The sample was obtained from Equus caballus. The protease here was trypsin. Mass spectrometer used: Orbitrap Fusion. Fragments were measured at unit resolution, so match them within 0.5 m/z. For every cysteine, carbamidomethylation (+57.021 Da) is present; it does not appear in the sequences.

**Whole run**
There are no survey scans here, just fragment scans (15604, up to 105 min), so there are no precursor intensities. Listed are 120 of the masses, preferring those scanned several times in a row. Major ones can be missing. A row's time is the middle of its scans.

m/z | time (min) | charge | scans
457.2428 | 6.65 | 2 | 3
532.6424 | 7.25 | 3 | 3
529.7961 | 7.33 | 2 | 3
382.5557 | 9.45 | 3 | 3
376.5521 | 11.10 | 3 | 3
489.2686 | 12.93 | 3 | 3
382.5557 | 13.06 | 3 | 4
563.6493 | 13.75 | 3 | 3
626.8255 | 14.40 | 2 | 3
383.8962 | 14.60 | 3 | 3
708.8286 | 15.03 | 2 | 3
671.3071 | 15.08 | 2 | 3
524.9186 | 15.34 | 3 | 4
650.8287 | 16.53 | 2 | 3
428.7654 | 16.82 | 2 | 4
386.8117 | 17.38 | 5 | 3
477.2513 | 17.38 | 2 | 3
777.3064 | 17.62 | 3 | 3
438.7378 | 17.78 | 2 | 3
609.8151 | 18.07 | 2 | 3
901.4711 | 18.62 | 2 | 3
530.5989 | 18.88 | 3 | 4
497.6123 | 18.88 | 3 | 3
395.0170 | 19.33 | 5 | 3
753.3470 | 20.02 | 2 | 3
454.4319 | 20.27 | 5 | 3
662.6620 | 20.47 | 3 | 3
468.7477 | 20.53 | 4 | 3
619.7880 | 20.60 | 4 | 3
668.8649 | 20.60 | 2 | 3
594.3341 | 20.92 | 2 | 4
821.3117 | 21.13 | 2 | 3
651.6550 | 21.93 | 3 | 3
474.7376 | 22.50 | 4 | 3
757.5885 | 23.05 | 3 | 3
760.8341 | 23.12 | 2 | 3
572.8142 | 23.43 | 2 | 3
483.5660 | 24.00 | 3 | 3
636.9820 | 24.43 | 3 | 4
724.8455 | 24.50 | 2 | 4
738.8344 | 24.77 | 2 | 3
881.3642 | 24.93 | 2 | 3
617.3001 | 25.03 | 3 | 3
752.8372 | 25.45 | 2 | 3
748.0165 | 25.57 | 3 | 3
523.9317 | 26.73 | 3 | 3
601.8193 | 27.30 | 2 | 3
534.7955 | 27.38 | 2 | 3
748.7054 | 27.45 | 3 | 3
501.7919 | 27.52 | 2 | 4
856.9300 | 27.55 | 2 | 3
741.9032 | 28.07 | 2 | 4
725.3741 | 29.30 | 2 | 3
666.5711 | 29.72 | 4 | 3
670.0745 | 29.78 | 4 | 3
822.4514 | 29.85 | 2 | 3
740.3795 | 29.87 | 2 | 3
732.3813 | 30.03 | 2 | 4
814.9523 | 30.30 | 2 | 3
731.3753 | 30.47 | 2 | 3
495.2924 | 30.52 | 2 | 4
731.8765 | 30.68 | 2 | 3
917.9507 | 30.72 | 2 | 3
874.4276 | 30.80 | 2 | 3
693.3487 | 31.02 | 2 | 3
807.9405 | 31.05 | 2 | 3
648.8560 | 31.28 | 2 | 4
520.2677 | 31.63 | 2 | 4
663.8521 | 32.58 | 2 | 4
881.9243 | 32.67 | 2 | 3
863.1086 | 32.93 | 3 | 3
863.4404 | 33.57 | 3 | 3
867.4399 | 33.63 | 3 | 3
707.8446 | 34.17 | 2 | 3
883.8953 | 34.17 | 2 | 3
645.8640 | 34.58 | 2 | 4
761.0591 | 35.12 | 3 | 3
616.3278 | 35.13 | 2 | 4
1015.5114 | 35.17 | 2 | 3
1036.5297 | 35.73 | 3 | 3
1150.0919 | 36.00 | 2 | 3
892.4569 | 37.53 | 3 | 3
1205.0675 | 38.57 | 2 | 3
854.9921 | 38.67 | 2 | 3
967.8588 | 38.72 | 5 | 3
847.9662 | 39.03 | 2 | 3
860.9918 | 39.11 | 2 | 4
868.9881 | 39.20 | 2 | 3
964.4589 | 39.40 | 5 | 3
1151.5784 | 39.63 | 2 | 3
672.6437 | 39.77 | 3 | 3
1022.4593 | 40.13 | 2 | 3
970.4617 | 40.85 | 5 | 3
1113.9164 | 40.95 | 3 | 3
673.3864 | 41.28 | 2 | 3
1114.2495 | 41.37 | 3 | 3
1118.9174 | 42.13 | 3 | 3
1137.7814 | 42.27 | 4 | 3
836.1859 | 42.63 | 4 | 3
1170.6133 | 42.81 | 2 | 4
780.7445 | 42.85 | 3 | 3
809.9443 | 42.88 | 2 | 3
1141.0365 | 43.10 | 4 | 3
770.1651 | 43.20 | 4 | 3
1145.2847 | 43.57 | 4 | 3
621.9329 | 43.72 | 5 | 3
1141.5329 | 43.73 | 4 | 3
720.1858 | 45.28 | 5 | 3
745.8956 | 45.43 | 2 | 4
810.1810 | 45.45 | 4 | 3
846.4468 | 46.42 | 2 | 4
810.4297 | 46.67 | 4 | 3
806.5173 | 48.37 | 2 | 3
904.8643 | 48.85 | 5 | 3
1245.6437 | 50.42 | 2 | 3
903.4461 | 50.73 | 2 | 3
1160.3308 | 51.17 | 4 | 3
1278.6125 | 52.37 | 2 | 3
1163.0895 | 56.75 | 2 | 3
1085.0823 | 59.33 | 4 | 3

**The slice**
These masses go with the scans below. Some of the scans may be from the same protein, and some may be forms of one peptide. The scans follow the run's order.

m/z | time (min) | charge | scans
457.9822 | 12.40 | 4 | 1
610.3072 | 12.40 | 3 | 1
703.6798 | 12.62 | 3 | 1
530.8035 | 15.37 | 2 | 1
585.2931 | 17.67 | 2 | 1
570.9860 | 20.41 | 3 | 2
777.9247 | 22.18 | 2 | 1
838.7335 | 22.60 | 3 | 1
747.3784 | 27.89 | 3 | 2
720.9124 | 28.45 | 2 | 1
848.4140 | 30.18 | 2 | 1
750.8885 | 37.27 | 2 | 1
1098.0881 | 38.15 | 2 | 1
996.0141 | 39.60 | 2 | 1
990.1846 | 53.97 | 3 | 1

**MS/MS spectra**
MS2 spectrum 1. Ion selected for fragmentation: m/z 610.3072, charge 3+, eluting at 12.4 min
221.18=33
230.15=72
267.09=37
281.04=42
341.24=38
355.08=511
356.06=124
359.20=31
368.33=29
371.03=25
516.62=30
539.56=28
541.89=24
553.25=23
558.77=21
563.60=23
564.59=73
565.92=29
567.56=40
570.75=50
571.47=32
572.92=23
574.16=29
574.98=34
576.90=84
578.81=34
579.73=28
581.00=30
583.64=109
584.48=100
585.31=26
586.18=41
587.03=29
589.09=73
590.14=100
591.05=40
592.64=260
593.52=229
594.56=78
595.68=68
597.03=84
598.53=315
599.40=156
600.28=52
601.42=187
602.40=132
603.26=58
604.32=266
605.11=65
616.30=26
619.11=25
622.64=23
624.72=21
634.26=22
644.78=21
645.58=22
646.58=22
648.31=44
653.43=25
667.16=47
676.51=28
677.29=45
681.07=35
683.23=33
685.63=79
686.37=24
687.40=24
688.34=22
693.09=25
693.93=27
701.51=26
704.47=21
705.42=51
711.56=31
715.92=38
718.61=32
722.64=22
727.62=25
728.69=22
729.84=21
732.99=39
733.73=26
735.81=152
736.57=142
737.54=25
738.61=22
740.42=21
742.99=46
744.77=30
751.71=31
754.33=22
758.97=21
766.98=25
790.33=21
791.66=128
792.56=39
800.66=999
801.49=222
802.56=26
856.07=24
Putative IDs:
* TQETYETLKHEKPPQ (prob. 0.98)
Annotated peaks:
  576.90 y(14)(3+)
  598.53 y(5)
  599.40 y(5) isotope
  604.32 y(10)(2+)
  791.66 y(13)-H2O(2+)
  800.66 y(13)(2+)

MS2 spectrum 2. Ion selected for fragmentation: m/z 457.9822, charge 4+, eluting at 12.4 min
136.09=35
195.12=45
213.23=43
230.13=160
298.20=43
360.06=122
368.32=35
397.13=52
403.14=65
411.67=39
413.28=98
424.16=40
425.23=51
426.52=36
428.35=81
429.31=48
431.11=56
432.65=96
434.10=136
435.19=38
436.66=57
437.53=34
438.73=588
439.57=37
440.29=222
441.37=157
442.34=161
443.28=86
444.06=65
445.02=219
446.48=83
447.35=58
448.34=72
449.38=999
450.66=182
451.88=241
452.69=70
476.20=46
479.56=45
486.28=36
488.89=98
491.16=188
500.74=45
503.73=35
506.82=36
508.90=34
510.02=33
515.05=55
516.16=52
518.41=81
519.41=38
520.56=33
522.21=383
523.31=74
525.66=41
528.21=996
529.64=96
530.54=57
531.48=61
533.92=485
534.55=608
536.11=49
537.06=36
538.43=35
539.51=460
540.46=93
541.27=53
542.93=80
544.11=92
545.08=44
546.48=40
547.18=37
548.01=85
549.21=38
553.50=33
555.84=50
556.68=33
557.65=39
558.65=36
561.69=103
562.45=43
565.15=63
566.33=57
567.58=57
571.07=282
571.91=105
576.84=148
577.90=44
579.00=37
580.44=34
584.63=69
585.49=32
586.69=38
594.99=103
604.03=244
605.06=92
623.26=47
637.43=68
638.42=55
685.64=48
Putative IDs:
* TQETYETLKHEKPPQ (prob. 0.98)
Annotated peaks:
  136.09 immonium Y
  230.13 b(2)
  360.06 y(9)(3+)
  432.65 y(7)(2+)
  488.89 y(8)(2+)
  491.16 y(12)(3+) or b(12)-H2O(3+)
  533.92 y(13)(3+)
  539.51 y(9)(2+)
  548.01 b(9)(2+)
  576.84 y(14)(3+)
  604.03 y(10)(2+)
  623.26 b(5)

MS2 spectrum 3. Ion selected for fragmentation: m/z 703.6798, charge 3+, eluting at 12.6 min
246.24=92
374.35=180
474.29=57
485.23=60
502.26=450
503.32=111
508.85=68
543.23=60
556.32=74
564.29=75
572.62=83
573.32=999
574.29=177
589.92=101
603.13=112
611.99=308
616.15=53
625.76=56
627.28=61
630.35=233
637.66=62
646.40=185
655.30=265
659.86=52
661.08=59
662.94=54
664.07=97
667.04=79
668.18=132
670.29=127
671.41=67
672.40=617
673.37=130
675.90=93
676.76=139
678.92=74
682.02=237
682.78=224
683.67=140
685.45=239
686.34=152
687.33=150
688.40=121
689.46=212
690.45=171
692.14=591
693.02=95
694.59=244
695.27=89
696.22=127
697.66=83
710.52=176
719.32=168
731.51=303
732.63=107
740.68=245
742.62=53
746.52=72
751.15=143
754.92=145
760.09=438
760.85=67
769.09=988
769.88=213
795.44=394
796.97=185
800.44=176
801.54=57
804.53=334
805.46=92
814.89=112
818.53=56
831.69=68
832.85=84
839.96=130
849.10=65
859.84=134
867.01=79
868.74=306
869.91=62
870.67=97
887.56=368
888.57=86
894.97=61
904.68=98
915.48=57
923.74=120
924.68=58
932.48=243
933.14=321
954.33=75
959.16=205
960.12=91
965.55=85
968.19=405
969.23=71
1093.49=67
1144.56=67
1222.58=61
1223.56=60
Putative IDs:
* TAKDTLTSM(ox)QESQVAQQAR (prob. 0.99)
Annotated peaks:
  246.24 y(2)
  374.35 y(3)
  474.29 b(9)-H2O(2+)
  485.23 y(4)-NH3
  502.26 y(4)
  503.32 y(4) isotope
  508.85 y(9)(2+)
  556.32 y(5)-NH3
  573.32 y(5)
  574.29 y(5) isotope
  611.99 b(11)(2+)
  630.35 b(6)
  655.30 b(12)(2+) or y(6)-NH3
  670.29 y(18)(3+)
  672.40 y(6)
  673.37 y(6) isotope
  697.66 p-H2O(3+)
  710.52 b(13)-H2O(2+)
  719.32 b(13)(2+)
  731.51 b(7)
  732.63 b(7) isotope
  740.68 y(13)(2+)
  760.09 b(14)-H2O(2+)
  769.09 b(14)(2+)
  795.44 b(15)-H2O(2+)
  796.97 y(14)(2+)
  800.44 y(7)
  801.54 y(7) isotope
  804.53 b(15)(2+)
  818.53 b(8)
  868.74 b(16)(2+)
  887.56 y(8)
  888.57 y(8) isotope
  932.48 b(17)(2+)
  959.16 b(18)-H2O(2+)
  965.55 b(9)
  968.19 b(18)(2+)
  1093.49 b(10)
  1144.56 y(10)
  1222.58 b(11)

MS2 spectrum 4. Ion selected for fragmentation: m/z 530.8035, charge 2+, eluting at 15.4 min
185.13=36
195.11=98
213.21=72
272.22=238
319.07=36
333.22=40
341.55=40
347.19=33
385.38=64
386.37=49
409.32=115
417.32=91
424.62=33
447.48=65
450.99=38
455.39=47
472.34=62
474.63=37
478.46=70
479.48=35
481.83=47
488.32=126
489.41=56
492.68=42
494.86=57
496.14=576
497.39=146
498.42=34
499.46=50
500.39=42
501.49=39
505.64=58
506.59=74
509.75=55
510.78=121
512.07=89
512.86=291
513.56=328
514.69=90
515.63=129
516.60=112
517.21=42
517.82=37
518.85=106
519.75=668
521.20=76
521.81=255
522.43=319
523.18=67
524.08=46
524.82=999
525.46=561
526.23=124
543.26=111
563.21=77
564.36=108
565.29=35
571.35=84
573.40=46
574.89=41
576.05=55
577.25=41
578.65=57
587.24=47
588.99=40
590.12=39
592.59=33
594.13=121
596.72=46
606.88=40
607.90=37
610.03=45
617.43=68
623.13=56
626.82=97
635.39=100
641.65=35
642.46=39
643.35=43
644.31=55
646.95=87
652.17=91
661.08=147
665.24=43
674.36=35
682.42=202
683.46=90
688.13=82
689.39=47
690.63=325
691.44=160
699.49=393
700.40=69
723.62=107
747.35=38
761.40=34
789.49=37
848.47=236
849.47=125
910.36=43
Putative IDs:
* VLSSTTSLPR (prob. 0.90)
Annotated peaks:
  185.13 a(2)
  195.11 b(2)-H2O
  213.21 b(2)
  272.22 y(2) or a(3)
  385.38 y(3)
  472.34 y(4)
  488.32 b(5)
  489.41 b(5) isotope
  521.81 p-H2O(2+)
  571.35 b(6)-H2O
  573.40 y(5)
  674.36 y(6)
  789.49 b(8)
  848.47 y(8)
  849.47 y(8) isotope

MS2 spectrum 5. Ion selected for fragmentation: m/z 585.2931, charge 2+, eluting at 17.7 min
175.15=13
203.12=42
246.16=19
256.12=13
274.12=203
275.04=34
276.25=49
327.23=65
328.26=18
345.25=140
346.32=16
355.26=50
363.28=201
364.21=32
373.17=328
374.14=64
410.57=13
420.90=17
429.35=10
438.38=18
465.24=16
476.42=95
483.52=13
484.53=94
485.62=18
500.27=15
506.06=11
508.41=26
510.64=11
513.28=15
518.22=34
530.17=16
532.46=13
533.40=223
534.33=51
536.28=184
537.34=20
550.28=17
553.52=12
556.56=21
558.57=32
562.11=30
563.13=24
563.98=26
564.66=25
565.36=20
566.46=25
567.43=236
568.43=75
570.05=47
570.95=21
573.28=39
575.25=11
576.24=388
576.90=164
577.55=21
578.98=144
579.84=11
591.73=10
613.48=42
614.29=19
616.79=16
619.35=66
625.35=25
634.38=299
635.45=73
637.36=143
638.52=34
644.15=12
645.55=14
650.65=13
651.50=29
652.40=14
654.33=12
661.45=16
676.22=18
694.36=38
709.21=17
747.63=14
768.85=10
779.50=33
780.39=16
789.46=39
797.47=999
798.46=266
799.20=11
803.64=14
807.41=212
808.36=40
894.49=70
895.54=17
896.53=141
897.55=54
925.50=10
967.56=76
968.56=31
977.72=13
Putative IDs:
* SDAVYTGLSTR (prob. 0.99)
Annotated peaks:
  203.12 b(2)
  274.12 b(3)
  276.25 y(2)
  345.25 a(4) or y(3)-H2O
  355.26 b(4)-H2O
  363.28 y(3)
  364.21 y(3) isotope
  373.17 b(4)
  374.14 b(4) isotope
  476.42 y(4)
  484.53 y(9)(2+)
  518.22 b(5)-H2O
  533.40 y(5)
  534.33 y(5) isotope
  536.28 b(5)
  537.34 b(5) isotope
  576.24 p-H2O(2+)
  619.35 b(6)-H2O
  634.38 y(6)
  635.45 y(6) isotope
  637.36 b(6)
  638.52 b(6) isotope
  694.36 b(7)
  789.46 b(8)-H2O
  797.47 y(7)
  798.46 y(7) isotope
  807.41 b(8)
  808.36 b(8) isotope
  894.49 b(9)
  895.54 b(9) isotope
  896.53 y(8)
  897.55 y(8) isotope

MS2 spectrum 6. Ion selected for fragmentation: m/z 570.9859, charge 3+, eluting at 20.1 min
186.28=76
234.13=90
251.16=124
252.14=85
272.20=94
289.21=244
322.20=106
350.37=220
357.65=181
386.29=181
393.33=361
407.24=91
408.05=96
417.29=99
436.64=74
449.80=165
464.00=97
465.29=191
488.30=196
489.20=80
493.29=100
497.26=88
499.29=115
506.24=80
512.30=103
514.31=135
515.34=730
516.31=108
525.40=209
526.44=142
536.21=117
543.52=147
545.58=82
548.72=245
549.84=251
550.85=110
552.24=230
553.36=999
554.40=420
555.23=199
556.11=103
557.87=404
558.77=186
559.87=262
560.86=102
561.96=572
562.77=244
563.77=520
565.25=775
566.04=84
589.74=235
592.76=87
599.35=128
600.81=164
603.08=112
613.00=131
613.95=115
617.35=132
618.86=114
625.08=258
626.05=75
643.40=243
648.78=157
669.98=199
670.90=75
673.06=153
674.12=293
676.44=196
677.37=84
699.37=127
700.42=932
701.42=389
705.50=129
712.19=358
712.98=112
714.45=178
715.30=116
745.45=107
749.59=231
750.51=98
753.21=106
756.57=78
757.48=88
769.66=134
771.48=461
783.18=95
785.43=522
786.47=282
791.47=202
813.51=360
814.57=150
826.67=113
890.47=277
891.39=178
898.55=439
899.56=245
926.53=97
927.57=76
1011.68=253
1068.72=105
Putative IDs:
* RLCAAAAAILGKPENR (prob. 0.99)
Annotated peaks:
  251.16 b(4)(2+)
  272.20 y(2)-NH3
  289.21 y(2)
  322.20 b(6)(2+) or y(5)(2+)
  393.33 b(8)(2+)
  449.80 b(9)(2+)
  464.00 y(8)(2+)
  497.26 y(4)-H2O or b(10)-H2O(2+)
  499.29 y(9)(2+)
  506.24 b(10)(2+)
  515.34 y(4)
  516.31 y(4) isotope
  565.25 p-H2O(3+)
  643.40 y(5) or b(6)
  700.42 y(6)
  701.42 y(6) isotope
  712.19 b(14)(2+)
  714.45 b(7)
  785.43 b(8)
  786.47 b(8) isotope
  813.51 y(7)
  814.57 y(7) isotope
  898.55 b(9)
  899.56 b(9) isotope
  926.53 y(8)
  1011.68 b(10)
  1068.72 y(10) or b(11)

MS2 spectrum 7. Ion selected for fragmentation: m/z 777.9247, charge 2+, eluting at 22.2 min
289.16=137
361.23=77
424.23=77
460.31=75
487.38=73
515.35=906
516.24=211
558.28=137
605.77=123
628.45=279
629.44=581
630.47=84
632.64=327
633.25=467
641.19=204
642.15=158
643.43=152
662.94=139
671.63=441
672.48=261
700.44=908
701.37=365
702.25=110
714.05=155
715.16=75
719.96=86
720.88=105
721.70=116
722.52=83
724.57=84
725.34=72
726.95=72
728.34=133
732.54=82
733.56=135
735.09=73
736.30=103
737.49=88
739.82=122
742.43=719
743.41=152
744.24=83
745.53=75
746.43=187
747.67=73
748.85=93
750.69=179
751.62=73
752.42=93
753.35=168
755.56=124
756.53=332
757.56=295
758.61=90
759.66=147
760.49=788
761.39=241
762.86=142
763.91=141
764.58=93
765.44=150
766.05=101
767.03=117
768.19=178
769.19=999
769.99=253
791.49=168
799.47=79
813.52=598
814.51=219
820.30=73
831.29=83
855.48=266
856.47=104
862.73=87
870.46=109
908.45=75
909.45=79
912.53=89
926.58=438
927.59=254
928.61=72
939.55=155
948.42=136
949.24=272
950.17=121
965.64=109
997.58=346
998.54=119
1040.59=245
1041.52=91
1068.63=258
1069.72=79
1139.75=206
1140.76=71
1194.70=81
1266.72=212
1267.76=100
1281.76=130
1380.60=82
Relative to scan 6, the neutral mass is about 156.10 Da lighter. Shared peaks include scan 6's y(2), y(4), y(6), y(7) and y(8). Moved by the same mass: that scan's b(7) to 558.28 (b(6) here), b(8) to 629.44 (b(7) here), b(9) to 742.43 (b(8) here), b(10) to 855.48 (b(9) here).
Putative IDs:
* LCAAAAAILGKPENR (prob. 0.99)
Annotated peaks:
  289.16 y(2)
  487.38 b(5)
  515.35 y(4)
  516.24 y(4) isotope
  558.28 b(6)
  629.44 b(7)
  630.47 b(7) isotope
  643.43 y(5)
  700.44 y(6)
  701.37 y(6) isotope
  742.43 b(8)
  743.41 b(8) isotope
  769.19 p-H2O(2+)
  813.52 y(7)
  814.51 y(7) isotope
  855.48 b(9)
  856.47 b(9) isotope
  908.45 y(8)-H2O
  909.45 y(8)-NH3
  912.53 b(10)
  926.58 y(8)
  927.59 y(8) isotope
  997.58 y(9)
  998.54 y(9) isotope
  1040.59 b(11)
  1041.52 b(11) isotope
  1068.63 y(10)
  1069.72 y(10) isotope
  1139.75 y(11)
  1140.76 y(11) isotope
  1266.72 b(13)
  1267.76 b(13) isotope
  1281.76 y(13)

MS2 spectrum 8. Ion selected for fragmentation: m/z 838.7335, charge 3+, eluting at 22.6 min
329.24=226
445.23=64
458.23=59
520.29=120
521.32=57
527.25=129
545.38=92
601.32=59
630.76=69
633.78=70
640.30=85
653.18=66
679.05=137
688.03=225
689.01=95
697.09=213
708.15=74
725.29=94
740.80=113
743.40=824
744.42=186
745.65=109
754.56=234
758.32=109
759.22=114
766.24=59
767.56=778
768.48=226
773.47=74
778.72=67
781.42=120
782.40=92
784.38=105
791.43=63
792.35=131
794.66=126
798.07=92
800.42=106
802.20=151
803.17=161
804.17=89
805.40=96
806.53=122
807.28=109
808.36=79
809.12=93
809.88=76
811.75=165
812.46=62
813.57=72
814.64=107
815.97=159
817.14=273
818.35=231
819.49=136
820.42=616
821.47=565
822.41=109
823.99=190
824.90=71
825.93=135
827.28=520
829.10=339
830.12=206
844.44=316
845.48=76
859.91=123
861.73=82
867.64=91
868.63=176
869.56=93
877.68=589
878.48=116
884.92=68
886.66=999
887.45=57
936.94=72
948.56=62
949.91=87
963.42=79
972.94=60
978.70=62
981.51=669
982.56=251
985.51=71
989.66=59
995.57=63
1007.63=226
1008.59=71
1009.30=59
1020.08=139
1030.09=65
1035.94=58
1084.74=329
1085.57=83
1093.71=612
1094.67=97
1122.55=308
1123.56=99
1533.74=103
Putative IDs:
* HGQTQTQSLPNSLDYTPTSEPGR (prob. 0.99)
Annotated peaks:
  329.24 y(3)
  458.23 y(4)
  527.25 y(5)-H2O
  545.38 y(5)
  640.30 b(12)(2+)
  688.03 b(13)-H2O(2+)
  697.09 b(13)(2+)
  743.40 y(7)
  744.42 y(7) isotope
  754.56 b(14)(2+)
  767.56 y(14)(2+)
  781.42 b(7)
  823.99 y(15)(2+)
  844.44 y(8)
  845.48 y(8) isotope
  867.64 y(16)(2+)
  877.68 b(16)-H2O(2+)
  886.66 b(16)(2+)
  963.42 b(9)-H2O
  981.51 b(9)
  982.56 b(9) isotope
  985.51 b(18)(2+)
  1007.63 y(9)
  1008.59 y(9) isotope
  1020.08 b(19)-H2O(2+)
  1084.74 b(20)-H2O(2+)
  1093.71 b(20)(2+)
  1122.55 y(10)
  1123.56 y(10) isotope
  1533.74 y(14)

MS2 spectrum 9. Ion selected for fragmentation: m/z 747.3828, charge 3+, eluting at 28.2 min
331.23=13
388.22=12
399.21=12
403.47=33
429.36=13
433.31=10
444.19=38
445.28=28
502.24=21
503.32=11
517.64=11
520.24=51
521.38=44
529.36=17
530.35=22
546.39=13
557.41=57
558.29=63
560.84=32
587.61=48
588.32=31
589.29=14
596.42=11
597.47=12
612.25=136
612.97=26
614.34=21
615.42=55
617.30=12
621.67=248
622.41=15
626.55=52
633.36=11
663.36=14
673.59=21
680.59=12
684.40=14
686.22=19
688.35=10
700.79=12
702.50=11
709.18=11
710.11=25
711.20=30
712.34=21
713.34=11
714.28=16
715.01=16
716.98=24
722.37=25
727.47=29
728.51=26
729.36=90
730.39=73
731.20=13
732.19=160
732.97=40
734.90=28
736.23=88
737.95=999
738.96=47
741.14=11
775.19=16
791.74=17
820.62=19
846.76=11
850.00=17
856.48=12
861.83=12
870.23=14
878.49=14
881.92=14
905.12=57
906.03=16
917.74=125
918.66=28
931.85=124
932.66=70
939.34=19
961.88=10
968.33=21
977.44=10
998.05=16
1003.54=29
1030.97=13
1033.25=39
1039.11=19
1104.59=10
Putative IDs: no reliable match

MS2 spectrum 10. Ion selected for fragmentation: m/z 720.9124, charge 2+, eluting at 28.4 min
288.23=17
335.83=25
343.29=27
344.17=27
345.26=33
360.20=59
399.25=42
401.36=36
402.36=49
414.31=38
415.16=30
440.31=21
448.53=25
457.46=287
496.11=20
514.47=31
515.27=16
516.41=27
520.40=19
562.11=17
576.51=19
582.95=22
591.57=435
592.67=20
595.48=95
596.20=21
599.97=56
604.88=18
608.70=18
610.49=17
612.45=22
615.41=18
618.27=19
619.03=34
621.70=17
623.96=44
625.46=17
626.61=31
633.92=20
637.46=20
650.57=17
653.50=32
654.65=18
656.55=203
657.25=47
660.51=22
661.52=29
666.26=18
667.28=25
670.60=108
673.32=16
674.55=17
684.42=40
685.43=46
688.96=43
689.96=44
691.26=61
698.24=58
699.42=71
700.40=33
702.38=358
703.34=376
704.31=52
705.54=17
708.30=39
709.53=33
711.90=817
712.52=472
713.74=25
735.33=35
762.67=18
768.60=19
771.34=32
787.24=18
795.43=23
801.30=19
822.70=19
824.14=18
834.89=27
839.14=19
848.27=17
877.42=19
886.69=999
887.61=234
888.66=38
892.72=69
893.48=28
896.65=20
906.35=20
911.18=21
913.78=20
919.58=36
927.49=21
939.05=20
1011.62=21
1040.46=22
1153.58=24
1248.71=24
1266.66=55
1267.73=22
Putative IDs:
* ELGLDQDRIIIR (prob. 0.98)
Annotated peaks:
  401.36 y(3)
  457.46 y(7)(2+)
  514.47 y(4)
  653.50 y(5)-NH3
  656.55 b(6) or y(11)(2+)
  670.60 y(5)
  711.90 p-H2O(2+)
  771.34 b(7)
  913.78 y(7)
  927.49 b(8)
  1011.62 y(8)-NH3
  1153.58 b(10)
  1248.71 b(11)-H2O
  1266.66 b(11)
  1267.73 b(11) isotope

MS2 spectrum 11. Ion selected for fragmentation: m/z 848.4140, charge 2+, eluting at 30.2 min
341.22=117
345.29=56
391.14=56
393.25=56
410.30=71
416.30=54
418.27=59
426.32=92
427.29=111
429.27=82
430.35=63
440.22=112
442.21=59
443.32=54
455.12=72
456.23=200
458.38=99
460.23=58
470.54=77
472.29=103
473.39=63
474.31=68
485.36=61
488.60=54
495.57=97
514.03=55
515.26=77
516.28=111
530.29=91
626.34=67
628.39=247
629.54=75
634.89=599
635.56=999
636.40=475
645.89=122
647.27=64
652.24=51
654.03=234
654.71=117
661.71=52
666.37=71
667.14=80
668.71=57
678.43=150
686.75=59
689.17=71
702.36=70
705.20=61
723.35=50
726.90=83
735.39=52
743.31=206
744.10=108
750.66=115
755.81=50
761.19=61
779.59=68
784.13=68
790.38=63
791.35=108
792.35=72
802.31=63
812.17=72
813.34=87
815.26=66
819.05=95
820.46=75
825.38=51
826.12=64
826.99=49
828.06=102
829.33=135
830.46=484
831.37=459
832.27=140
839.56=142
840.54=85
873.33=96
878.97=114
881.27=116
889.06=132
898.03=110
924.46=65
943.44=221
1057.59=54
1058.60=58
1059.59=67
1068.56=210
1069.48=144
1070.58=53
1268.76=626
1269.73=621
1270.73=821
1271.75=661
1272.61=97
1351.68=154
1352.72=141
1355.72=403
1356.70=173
Putative IDs:
* NPEPWETVDPSVPTK (prob. 0.90)
Annotated peaks:
  341.22 b(3)
  345.29 y(3)
  410.30 a(4)
  426.32 y(4)-H2O
  427.29 y(4)-NH3
  472.29 y(9)(2+)
  628.39 y(6)
  629.54 y(6) isotope
  678.43 y(12)(2+)
  735.39 b(6)-H2O
  743.31 y(7)
  791.35 y(14)(2+)
  825.38 y(8)-NH3
  839.56 p-H2O(2+)
  943.44 y(9)
  1068.56 b(9)
  1069.48 b(9) isotope
  1351.68 b(12)
  1352.72 b(12) isotope
  1355.72 y(12)
  1356.70 y(12) isotope

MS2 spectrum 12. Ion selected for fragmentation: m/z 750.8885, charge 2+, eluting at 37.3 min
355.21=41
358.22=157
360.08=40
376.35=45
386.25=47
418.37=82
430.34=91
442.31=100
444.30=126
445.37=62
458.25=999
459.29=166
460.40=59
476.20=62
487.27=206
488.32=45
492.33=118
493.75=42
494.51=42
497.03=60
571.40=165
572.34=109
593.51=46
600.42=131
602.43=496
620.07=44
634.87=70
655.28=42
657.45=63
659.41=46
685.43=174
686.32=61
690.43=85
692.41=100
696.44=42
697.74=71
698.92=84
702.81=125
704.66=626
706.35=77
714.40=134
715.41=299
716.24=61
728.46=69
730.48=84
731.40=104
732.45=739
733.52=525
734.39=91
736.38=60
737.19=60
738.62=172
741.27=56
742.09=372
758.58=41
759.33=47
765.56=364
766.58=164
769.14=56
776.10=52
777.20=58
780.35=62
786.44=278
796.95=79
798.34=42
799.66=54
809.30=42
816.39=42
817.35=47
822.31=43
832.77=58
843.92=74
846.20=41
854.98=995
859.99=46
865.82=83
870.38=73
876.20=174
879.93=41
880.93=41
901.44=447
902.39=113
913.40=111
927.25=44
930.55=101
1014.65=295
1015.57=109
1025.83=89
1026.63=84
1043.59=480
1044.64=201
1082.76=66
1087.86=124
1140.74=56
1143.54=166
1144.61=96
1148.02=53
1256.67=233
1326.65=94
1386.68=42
Putative IDs:
* PFLELDTNLPADR (prob. 0.99)
Annotated peaks:
  358.22 b(3)
  458.25 y(4)
  487.27 b(4)
  488.32 b(4) isotope
  571.40 y(5)
  600.42 b(5)
  685.43 y(6)
  686.32 y(6) isotope
  715.41 b(6)
  716.24 b(6) isotope
  742.09 p-H2O(2+)
  786.44 y(7)
  798.34 b(7)-H2O
  816.39 b(7)
  901.44 y(8)
  902.39 y(8) isotope
  913.40 b(8)-NH3
  930.55 b(8)
  1014.65 y(9)
  1015.57 y(9) isotope
  1043.59 b(9)
  1044.64 b(9) isotope
  1140.74 b(10)
  1143.54 y(10)
  1144.61 y(10) isotope
  1256.67 y(11)
  1326.65 b(12)
  1386.68 y(12)-NH3

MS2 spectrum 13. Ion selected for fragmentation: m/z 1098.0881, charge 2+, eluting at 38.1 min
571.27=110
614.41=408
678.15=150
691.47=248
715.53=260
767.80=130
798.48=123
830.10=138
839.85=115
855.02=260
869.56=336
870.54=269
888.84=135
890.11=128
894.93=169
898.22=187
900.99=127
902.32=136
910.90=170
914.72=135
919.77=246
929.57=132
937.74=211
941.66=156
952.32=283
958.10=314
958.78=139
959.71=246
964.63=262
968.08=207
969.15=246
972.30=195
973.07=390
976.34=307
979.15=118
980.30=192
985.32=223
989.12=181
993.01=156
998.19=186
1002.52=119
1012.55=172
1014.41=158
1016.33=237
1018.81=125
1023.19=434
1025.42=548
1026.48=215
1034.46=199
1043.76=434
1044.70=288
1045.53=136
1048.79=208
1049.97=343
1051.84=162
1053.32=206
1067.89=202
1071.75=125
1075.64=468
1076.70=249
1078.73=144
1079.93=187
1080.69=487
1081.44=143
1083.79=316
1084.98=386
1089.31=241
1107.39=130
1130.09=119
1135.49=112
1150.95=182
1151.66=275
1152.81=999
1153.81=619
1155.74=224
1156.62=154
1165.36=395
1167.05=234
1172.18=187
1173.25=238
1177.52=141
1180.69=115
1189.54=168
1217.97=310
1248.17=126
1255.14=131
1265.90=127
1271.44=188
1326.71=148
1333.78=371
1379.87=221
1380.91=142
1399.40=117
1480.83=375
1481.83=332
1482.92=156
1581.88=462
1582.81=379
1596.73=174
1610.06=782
Against scan 12, the neutral mass is about 694.40 Da heavier. Recurring here: that scan's b(6) and b(12). Moved by the same mass: that scan's y(4) to 1152.81 (y(11) here), y(5) to 1265.90 (y(12) here), y(6) to 1379.87 (y(13) here), y(7) to 1480.83 (y(14) here).
Putative IDs:
* PFLELDTNLPADRVPAGLEK (prob. 0.99)
Annotated peaks:
  614.41 y(6)
  715.53 b(6)
  798.48 b(7)-H2O
  855.02 y(16)(2+)
  869.56 y(8)
  919.77 y(17)(2+)
  976.34 y(18)(2+)
  1089.31 p-H2O(2+)
  1152.81 y(11)
  1153.81 y(11) isotope
  1265.90 y(12)
  1326.71 b(12)
  1379.87 y(13)
  1380.91 y(13) isotope
  1480.83 y(14)
  1481.83 y(14) isotope
  1581.88 b(14)
  1582.81 b(14) isotope

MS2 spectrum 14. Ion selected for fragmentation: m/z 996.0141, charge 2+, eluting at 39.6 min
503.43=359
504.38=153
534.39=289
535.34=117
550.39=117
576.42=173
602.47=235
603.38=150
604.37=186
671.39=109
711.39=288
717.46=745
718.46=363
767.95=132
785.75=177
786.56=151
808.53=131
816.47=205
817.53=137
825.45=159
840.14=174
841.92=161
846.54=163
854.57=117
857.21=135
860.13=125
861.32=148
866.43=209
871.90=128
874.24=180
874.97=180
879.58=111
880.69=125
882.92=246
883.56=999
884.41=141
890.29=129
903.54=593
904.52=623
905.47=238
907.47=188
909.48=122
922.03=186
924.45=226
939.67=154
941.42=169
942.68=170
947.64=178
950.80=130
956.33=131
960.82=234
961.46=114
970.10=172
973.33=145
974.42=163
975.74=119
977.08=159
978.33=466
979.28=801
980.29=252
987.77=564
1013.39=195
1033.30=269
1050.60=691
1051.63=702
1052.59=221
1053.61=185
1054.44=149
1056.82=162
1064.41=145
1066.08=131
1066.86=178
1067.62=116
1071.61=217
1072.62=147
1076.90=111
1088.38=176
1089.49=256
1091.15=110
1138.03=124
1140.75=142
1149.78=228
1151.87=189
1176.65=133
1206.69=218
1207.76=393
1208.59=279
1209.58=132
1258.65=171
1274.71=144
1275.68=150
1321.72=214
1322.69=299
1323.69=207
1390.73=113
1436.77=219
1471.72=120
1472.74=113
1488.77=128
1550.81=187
Putative IDs:
* ILSQNNN(deam)GVFSVDVTNLR (prob. 0.55)
* ILSQN(deam)NNGVFSVDVTNLR (prob. 0.20)
* ILSQNN(deam)NGVFSVDVTNLR (prob. 0.15)
* ILSQ(deam)NNNGVFSVDVTNLR (prob. 0.10)
The site of the modification is ambiguous.
Annotated peaks for the leading candidate:
  503.43 y(4)
  504.38 y(4) isotope
  602.47 y(5)
  717.46 y(6)
  718.46 y(6) isotope
  816.47 y(7)
  817.53 y(7) isotope
  825.45 b(8)-NH3
  903.54 y(8)
  939.67 y(17)(2+)
  1050.60 y(9)
  1071.61 b(10)-NH3
  1072.62 b(10)-NH3 isotope
  1149.78 y(10)
  1206.69 y(11)
  1274.71 b(12)
  1321.72 y(12)
  1488.77 b(14)

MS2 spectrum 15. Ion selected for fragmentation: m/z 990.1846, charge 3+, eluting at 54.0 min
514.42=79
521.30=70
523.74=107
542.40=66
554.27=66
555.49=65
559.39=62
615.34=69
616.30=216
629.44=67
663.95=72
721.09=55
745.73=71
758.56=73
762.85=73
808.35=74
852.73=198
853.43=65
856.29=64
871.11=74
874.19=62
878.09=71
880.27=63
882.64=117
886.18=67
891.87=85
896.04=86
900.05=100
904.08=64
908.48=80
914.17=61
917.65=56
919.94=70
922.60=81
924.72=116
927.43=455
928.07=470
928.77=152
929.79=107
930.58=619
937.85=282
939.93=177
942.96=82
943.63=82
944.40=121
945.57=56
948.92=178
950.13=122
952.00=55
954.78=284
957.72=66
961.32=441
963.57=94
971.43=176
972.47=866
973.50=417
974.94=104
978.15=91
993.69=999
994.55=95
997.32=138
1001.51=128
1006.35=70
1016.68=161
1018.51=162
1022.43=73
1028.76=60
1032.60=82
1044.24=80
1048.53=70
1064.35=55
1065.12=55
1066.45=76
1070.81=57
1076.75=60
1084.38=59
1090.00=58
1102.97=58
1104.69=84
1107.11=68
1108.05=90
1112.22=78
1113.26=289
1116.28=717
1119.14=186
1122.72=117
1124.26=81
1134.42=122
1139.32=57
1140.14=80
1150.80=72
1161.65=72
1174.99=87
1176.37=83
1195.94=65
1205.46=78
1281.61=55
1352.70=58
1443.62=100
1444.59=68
Putative IDs: unknown

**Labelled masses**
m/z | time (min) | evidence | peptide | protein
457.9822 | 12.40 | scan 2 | TQETYETLKHEKPPQ | High affinity immunoglobulin epsilon receptor subunit gamma (A0A9L0S078)
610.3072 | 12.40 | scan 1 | TQETYETLKHEKPPQ | High affinity immunoglobulin epsilon receptor subunit gamma (A0A9L0S078)
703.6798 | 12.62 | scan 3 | TAKDTLTSM(ox)QESQVAQQAR | APOC3
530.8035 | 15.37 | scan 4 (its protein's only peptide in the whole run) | VLSSTTSLPR | PALM (rests on one peptide)
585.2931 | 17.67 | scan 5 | SDAVYTGLSTR | High affinity immunoglobulin epsilon receptor subunit gamma (A0A9L0S078)
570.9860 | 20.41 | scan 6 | RLCAAAAAILGKPENR | DDT
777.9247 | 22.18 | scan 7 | LCAAAAAILGKPENR | DDT
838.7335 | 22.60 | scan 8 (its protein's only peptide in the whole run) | HGQTQTQSLPNSLDYTPTSEPGR | RMDN3 (rests on one peptide)
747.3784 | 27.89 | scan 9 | not assigned | -
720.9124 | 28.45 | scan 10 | ELGLDQDRIIIR | DDT
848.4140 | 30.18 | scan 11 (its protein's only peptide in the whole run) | NPEPWETVDPSVPTK | Chromosome 1 C15orf48 homolog (A0A9R1SP88) (rests on one peptide)
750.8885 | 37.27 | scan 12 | PFLELDTNLPADR | DDT
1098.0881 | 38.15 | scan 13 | PFLELDTNLPADRVPAGLEK | DDT
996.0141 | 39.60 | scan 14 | ILSQNNN(deam)GVFSVDVTNLR (site uncertain) | PIGR
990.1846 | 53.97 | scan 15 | not assigned | -

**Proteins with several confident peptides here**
- Scans 1, 2 and 5: 2 peptides of High affinity immunoglobulin epsilon receptor subunit gamma (A0A9L0S078). These scans cover residues 148-173 of its 173 residues.
- Scans 6, 7, 10, 12 and 13: 5 peptides of D-dopachrome decarboxylase (DDT, F6VPI8). These scans cover residues 2-37 and 88-99 of its 118 residues.